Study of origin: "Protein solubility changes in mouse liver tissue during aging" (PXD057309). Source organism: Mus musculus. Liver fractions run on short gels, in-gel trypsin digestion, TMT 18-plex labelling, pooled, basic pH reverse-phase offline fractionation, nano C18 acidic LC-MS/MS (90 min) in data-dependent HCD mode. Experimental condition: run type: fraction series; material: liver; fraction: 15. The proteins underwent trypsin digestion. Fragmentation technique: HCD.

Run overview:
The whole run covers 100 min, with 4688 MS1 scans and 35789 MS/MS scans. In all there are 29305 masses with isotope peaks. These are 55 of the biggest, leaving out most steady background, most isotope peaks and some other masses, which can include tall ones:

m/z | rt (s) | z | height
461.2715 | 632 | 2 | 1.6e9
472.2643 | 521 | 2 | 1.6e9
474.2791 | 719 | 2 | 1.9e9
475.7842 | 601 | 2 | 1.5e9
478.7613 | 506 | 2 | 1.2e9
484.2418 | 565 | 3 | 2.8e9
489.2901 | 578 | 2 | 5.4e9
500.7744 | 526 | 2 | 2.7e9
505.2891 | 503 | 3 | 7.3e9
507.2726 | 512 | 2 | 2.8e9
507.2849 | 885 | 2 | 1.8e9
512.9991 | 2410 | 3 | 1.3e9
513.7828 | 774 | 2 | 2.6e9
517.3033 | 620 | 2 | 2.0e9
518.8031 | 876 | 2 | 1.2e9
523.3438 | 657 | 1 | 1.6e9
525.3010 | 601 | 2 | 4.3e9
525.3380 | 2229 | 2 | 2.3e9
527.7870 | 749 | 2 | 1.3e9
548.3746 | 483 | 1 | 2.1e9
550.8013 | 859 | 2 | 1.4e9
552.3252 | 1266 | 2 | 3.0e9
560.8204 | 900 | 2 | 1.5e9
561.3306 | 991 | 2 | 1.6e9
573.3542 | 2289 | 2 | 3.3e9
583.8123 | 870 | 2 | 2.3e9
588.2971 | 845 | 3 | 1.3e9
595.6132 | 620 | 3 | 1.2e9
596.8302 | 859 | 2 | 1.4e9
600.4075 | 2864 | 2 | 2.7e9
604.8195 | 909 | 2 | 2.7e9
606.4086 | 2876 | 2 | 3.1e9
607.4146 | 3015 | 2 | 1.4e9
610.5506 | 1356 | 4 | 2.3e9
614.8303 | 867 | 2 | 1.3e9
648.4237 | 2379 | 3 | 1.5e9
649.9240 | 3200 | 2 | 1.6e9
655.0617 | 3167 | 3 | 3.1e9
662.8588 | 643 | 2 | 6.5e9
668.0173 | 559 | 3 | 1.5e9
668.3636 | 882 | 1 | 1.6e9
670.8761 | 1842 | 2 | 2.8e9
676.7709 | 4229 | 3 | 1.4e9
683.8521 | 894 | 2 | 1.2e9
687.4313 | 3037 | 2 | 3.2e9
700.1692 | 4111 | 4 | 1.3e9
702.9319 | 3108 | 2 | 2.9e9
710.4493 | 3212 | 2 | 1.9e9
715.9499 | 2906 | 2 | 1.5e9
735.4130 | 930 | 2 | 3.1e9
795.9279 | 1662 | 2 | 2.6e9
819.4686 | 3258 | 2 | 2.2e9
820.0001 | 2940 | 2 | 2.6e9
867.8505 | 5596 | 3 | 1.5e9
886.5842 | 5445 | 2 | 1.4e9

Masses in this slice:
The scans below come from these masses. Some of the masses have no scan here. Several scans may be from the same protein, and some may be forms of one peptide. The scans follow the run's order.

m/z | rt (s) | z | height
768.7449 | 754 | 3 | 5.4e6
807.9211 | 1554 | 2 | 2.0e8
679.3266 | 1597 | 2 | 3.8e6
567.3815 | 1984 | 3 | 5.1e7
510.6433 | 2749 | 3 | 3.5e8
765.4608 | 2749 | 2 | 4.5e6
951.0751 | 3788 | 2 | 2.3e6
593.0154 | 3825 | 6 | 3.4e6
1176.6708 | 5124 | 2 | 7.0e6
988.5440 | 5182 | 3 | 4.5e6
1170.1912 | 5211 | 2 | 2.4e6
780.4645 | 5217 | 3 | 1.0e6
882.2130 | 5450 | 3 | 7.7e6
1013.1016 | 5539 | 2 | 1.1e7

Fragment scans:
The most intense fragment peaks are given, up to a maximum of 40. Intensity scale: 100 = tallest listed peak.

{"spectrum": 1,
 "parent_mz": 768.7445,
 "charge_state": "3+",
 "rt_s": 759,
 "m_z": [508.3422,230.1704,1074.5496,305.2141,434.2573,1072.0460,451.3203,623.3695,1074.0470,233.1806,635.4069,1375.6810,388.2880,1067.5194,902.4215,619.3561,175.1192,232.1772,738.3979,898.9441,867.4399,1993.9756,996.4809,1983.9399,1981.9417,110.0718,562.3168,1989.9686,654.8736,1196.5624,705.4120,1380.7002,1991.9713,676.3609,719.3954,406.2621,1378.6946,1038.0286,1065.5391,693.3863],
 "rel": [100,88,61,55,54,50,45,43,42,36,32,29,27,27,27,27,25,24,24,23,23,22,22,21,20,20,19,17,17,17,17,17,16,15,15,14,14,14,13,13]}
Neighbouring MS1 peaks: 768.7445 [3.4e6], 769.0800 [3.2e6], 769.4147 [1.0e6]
Matched peaks: 451.3203: y1, 508.3422: y2, 623.3695: y3, 738.3979: y4, 867.4399: y5, 996.4809: y6, 1067.5194: y7, 1196.5624: y8, 434.2573: b1, 562.3168: b2, 676.3609: b3, 619.3561: b5++, 654.8736: b6++, 719.3954: b7++, 898.9441: b10++, 406.2621: a1, 305.2141: tag ion
Proposed sequence: (+304.21)-EQNK(+304.21)EAEEDDGK(+304.21)
Confidence in the match: 0.99
Protein: High mobility group nucleosome-binding domain-containing protein 5 (Hmgn5, Q9JL35)

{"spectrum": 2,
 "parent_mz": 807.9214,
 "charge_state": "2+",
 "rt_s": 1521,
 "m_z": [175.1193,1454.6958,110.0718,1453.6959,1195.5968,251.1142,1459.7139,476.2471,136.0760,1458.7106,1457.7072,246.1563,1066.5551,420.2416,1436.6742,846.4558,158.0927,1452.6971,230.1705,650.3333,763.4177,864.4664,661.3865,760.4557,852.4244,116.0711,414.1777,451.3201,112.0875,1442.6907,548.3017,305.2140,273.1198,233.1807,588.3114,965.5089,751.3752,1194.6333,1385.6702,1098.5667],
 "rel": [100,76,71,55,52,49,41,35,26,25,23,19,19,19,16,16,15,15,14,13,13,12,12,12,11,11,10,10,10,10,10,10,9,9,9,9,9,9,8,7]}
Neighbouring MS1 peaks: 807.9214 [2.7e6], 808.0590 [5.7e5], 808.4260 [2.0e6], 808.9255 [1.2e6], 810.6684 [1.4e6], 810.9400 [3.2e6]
Matched peaks: 175.1193: y1, 588.3114: y5, 751.3752: y6, 852.4244: y7, 965.5089: y8, 1066.5551: y9, 1195.5968: y10, 420.2416: b1, 650.3333: b3, 763.4177: b4, 864.4664: b5, 1098.5667: b7, 158.0927: y1-NH3, 273.1198: y2-NH3, 846.4558: b5-H2O, 112.0875: Imm-R-NH3, 136.0760: Imm-Y, 305.2140: tag ion
Proposed sequence: (+304.21)-DETLTYAQVDR
Confidence in the match: 0.99
Protein: Long-chain fatty acid transport protein 2 (Slc27a2, O35488)
Further peaks fit a co-eluting peptide: (+304.21)-GGELVYTDTEAR (2+, m/z 807.92): 246.1563: y2, 476.2471: y4, 548.3017: b3, 661.3865: b4, 760.4557: b5

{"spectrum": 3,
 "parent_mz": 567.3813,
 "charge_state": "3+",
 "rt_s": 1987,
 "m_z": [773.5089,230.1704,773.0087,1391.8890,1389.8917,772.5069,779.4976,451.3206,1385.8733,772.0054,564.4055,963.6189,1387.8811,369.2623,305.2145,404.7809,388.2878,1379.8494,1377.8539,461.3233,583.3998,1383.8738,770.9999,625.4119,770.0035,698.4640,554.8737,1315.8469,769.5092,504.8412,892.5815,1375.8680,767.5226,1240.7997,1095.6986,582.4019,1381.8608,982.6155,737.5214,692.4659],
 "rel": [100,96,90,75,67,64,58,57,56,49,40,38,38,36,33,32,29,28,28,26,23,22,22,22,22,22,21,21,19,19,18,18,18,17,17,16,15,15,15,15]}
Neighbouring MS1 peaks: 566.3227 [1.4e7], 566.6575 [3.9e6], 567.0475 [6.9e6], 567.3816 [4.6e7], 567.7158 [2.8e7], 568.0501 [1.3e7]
Matched peaks: 451.3206: y1, 564.4055: y2, 692.4659: y3, 779.4976: y4, 892.5815: y5, 963.6189: y6, 737.5214: b1, 369.2623: b1++, 404.7809: b2++, 461.3233: b3++, 504.8412: b4++, 625.4119: b6++, 305.2145: tag ion
Proposed sequence: (+304.21)-K(+304.21)ALSQLK(+304.21)
Confidence in the match: 0.99
Protein: Glycerate kinase (Glyctk, Q8QZY2)

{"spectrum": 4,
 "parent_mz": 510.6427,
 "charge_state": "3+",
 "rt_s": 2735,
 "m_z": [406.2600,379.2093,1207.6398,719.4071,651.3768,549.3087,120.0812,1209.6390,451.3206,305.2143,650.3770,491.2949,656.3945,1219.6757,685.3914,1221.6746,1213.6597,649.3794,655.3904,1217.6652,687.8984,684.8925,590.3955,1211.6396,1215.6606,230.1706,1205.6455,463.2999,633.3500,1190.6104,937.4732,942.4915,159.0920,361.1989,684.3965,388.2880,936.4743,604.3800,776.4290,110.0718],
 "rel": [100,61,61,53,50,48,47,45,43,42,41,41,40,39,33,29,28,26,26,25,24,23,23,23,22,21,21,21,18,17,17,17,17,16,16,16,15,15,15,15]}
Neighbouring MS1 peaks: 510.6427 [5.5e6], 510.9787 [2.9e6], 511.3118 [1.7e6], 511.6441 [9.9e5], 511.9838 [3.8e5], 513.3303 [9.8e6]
Matched peaks: 451.3206: y1, 406.2600: y4++, 491.2949: b1, 604.3800: b2, 719.4071: b3, 776.4290: b4, 590.3955: y2-NH3, 463.2999: a1, 361.1989: internal GFR, 120.0812: Imm-F, 159.0920: Imm-W, 305.2143: tag ion
Proposed sequence: (+304.21)-WLDGFRK(+304.21)
Confidence in the match: 0.98
Protein: Cytochrome b-c1 complex subunit 7 (Uqcrb, Q9D855)

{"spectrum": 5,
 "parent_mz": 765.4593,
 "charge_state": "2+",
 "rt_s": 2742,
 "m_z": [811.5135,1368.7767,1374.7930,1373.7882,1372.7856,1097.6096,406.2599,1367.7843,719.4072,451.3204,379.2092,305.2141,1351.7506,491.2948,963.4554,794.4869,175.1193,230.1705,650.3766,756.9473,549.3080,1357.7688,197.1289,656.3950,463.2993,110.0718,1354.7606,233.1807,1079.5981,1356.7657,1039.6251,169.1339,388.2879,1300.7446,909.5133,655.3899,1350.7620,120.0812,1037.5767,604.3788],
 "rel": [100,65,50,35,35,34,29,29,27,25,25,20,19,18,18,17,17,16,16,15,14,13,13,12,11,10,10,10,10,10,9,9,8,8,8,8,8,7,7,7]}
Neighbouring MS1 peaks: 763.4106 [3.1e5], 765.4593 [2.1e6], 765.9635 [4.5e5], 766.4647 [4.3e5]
The same neutral mass as scan 4, at another charge and at about the same time. Shared peaks include that scan's b1, b2, b3, y1 and y4++.
Matched peaks: 451.3204: y1, 811.5135: y4, 406.2599: y4++, 1039.6251: y6, 491.2948: b1, 604.3788: b2, 719.4072: b3, 1079.5981: b6, 794.4869: y4-NH3, 909.5133: y5-NH3, 463.2993: a1, 756.9473: parent-NH3++, 120.0812: Imm-F, 305.2141: tag ion
Proposed sequence: (+304.21)-WLDGFRK(+304.21)
Confidence in the match: 0.90
Protein: Cytochrome b-c1 complex subunit 7 (Uqcrb, Q9D855)

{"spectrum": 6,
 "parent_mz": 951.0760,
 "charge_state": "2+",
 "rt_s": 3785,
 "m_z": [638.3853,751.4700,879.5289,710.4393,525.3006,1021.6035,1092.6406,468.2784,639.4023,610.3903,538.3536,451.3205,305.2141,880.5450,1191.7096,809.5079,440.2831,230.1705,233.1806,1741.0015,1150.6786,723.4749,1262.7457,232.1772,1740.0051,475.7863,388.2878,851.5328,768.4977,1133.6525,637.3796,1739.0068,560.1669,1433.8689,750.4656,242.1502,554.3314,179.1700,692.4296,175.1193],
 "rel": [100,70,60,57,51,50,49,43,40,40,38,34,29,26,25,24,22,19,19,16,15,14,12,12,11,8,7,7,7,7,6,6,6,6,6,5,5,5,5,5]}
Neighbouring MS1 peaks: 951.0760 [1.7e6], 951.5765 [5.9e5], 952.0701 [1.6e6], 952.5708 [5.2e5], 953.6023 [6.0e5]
Matched peaks: 451.3205: y1, 538.3536: y2, 639.4023: y3, 710.4393: y4, 809.5079: y5, 880.5450: y6, 1150.6786: y9, 1433.8689: y12, 468.2784: b1, 525.3006: b2, 638.3853: b3, 751.4700: b4, 879.5289: b5, 1021.6035: b7, 1092.6406: b8, 1191.7096: b9, 1262.7457: b10, 692.4296: y4-H2O, 1133.6525: y9-NH3, 440.2831: a1, 610.3903: a3, 723.4749: a4, 851.5328: a5, 242.1502: internal IQ, 305.2141: tag ion
Proposed sequence: (+304.21)-YGLIQAAAVATSK(+304.21)
Confidence in the match: 0.99
Protein: Plexin-B1 (Plxnb1, Q8CJH3)

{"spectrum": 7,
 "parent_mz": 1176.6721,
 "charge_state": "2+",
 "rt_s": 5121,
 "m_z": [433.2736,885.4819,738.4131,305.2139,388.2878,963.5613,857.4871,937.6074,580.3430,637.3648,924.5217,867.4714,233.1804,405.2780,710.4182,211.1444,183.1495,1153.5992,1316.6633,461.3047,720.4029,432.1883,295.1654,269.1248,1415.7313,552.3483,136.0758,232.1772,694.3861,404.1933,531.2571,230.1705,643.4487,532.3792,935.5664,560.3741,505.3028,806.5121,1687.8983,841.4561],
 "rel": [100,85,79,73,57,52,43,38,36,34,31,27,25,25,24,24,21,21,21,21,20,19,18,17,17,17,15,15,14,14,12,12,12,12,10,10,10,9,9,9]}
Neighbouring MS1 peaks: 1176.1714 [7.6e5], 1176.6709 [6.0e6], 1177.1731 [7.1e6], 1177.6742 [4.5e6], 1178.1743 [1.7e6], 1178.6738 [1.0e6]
Matched peaks: 295.1654: y2, 505.3028: y4, 937.6074: y5, 433.2736: b1, 580.3430: b2, 637.3648: b3, 738.4131: b4, 885.4819: b5, 1153.5992: b8, 1316.6633: b9, 1415.7313: b10, 924.5217: b11++, 720.4029: b4-H2O, 867.4714: b5-H2O, 405.2780: a1, 552.3483: a2, 710.4182: a4, 857.4871: a5, 183.1495: internal PL-CO, 211.1444: internal PL, 269.1248: internal PGN, 432.1883: internal PGNY, 531.2571: internal PGNYV, 532.3792: internal VK(+304.21), 643.4487: internal K(+304.21)PL, 806.5121: internal K(+304.21)PLY, 963.5613: internal PGNYVK(+304.21), 136.0758: Imm-Y, 305.2139: tag ion
Proposed sequence: (+304.21)-QFGTFPGNYVK(+304.21)PLYL
Confidence in the match: 0.99
Protein: Sorbin and SH3 domain containing 1 (Sorbs1, A0A286YCI8)

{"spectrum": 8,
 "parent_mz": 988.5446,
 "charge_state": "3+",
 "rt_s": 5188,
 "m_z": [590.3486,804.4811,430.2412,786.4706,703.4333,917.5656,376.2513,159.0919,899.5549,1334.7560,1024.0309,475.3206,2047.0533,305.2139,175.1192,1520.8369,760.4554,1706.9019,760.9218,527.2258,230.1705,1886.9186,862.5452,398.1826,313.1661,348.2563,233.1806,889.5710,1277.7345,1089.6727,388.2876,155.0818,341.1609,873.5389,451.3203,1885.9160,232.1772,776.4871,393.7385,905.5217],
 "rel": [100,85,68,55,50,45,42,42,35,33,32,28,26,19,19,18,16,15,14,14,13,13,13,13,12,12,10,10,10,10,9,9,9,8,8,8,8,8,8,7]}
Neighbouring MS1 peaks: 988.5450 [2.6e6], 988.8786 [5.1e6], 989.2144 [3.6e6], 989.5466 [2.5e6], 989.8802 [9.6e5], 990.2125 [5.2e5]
Matched peaks: 175.1192: y1, 430.2412: y4, 862.5452: y5, 1089.6727: y7, 1277.7345: y9, 1334.7560: y10, 1520.8369: y11, 760.9218: y11++, 1706.9019: y13, 2047.0533: y16, 1024.0309: y16++, 376.2513: b1, 475.3206: b2, 590.3486: b3, 703.4333: b4, 804.4811: b5, 917.5656: b6, 786.4706: b5-H2O, 899.5549: b6-H2O, 348.2563: a1, 776.4871: a5, 889.5710: a6, 155.0818: internal PG, 341.1609: internal PGW, 398.1826: internal PGWG, 527.2258: internal PGWGE, 159.0919: Imm-W, 305.2139: tag ion
Proposed sequence: (+304.21)-AVDLTLPGWGEWGGMNLK(+304.21)PSAR
Confidence in the match: 0.99
Protein: U3 small nucleolar RNA-associated protein 14 homolog A (Utp14a, Q640M1)

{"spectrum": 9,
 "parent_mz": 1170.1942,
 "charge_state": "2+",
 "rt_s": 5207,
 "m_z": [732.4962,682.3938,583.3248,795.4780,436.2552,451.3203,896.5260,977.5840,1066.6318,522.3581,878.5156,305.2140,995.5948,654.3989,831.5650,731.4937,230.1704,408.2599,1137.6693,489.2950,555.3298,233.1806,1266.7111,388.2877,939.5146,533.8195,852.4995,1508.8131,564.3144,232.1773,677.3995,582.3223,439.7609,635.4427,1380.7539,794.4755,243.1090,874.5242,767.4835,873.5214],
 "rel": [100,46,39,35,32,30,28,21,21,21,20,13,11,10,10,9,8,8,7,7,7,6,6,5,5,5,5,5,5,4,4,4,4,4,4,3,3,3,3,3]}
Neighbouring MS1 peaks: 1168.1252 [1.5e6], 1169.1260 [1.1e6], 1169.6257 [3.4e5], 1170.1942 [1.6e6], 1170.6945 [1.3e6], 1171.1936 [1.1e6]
Matched peaks: 451.3203: y1, 522.3581: y2, 635.4427: y3, 732.4962: y4, 831.5650: y5, 436.2552: b1, 583.3248: b2, 682.3938: b3, 795.4780: b4, 896.5260: b5, 995.5948: b6, 1066.6318: b7, 1137.6693: b8, 1266.7111: b9, 1380.7539: b10, 1508.8131: b11, 878.5156: b5-H2O, 977.5840: b6-H2O, 408.2599: a1, 555.3298: a2, 654.3989: a3, 767.4835: a4, 243.1090: internal NQ, 305.2140: tag ion
Proposed sequence: (+304.21)-MFVLTVAAENQVPLAK(+304.21)
Confidence in the match: 0.99
Protein: Cadherin-2 (Cdh2, P15116)

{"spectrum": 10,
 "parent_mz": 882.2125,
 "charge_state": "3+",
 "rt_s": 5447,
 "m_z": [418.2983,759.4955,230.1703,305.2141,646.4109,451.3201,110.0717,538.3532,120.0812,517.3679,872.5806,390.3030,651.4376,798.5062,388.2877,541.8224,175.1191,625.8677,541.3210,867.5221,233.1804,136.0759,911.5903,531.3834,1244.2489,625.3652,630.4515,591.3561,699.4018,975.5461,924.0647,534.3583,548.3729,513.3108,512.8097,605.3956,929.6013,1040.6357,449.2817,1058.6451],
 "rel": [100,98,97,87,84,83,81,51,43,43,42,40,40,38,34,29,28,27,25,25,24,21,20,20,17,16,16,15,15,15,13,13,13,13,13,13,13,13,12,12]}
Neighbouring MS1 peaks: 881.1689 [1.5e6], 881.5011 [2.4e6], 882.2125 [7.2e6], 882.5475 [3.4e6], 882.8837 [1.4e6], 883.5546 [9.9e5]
Matched peaks: 451.3201: y1, 538.3532: y2, 651.4376: y3, 798.5062: y4, 911.5903: y5, 1040.6357: y6, 418.2983: b1, 517.3679: b2, 646.4109: b3, 759.4955: b4, 872.5806: b5, 929.6013: b6, 1058.6451: b7, 867.5221: b10++, 924.0647: b11++, 390.3030: a1, 120.0812: Imm-F, 305.2141: tag ion
Proposed sequence: (+304.21)-LVELIGENK(+304.21)ELFLSK(+304.21)
Confidence in the match: 0.99
Protein: Guanylate-binding protein 6 (Gbp6, A0A0G2JDV3)

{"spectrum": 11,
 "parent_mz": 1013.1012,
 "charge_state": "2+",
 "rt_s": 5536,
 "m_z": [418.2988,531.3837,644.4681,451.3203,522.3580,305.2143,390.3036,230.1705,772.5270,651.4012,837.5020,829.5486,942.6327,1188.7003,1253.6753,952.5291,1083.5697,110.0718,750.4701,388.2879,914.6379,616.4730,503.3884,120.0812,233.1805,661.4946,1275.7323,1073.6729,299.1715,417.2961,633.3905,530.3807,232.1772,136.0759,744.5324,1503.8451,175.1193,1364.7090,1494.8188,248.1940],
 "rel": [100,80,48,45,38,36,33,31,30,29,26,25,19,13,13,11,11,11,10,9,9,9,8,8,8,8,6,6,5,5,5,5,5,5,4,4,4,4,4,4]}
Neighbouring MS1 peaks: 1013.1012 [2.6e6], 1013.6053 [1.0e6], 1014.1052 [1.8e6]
Matched peaks: 451.3203: y1, 522.3580: y2, 651.4012: y3, 750.4701: y4, 837.5020: y5, 952.5291: y6, 1083.5697: y7, 1253.6753: y9, 1494.8188: y11, 418.2988: b1, 531.3837: b2, 644.4681: b3, 772.5270: b4, 829.5486: b5, 942.6327: b6, 1073.6729: b7, 1188.7003: b8, 1275.7323: b9, 1503.8451: b11, 633.3905: y3-H2O, 1364.7090: y10-NH3, 390.3036: a1, 503.3884: a2, 616.4730: a3, 744.5324: a4, 914.6379: a6, 299.1715: internal LQG, 305.2143: tag ion
Proposed sequence: (+304.21)-LLLQGLMDSVEAK(+304.21)
Confidence in the match: 0.99
Protein: Proteasome adapter and scaffold protein ECM29 (Ecpas, Q6PDI5)

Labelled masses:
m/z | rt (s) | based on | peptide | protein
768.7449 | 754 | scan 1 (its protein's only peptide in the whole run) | (+304.21)-EQNK(+304.21)EAEEDDGK(+304.21) | Hmgn5 (rests on one peptide)
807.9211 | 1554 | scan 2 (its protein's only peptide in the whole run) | (+304.21)-DETLTYAQVDR | Slc27a2 (rests on one peptide)
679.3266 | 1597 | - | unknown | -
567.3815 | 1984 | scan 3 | (+304.21)-K(+304.21)ALSQLK(+304.21) | Glyctk
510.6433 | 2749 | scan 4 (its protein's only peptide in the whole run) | (+304.21)-WLDGFRK(+304.21) | Uqcrb (rests on one peptide)
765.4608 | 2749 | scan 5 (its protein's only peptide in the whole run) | (+304.21)-WLDGFRK(+304.21) | Uqcrb (rests on one peptide)
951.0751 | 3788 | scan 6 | (+304.21)-YGLIQAAAVATSK(+304.21) | Plxnb1
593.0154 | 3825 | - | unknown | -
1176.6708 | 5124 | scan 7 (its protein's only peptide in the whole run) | (+304.21)-QFGTFPGNYVK(+304.21)PLYL | Sorbs1 (rests on one peptide)
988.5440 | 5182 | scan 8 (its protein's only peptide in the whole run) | (+304.21)-AVDLTLPGWGEWGGMNLK(+304.21)PSAR | Utp14a (rests on one peptide)
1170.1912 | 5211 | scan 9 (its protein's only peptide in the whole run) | (+304.21)-MFVLTVAAENQVPLAK(+304.21) | Cdh2 (rests on one peptide)
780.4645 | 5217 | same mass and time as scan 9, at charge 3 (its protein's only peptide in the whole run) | (+304.21)-MFVLTVAAENQVPLAK(+304.21) | Cdh2 (rests on one peptide)
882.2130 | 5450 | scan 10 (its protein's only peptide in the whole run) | (+304.21)-LVELIGENK(+304.21)ELFLSK(+304.21) | Gbp6 (rests on one peptide)
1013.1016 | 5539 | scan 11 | (+304.21)-LLLQGLMDSVEAK(+304.21) | Ecpas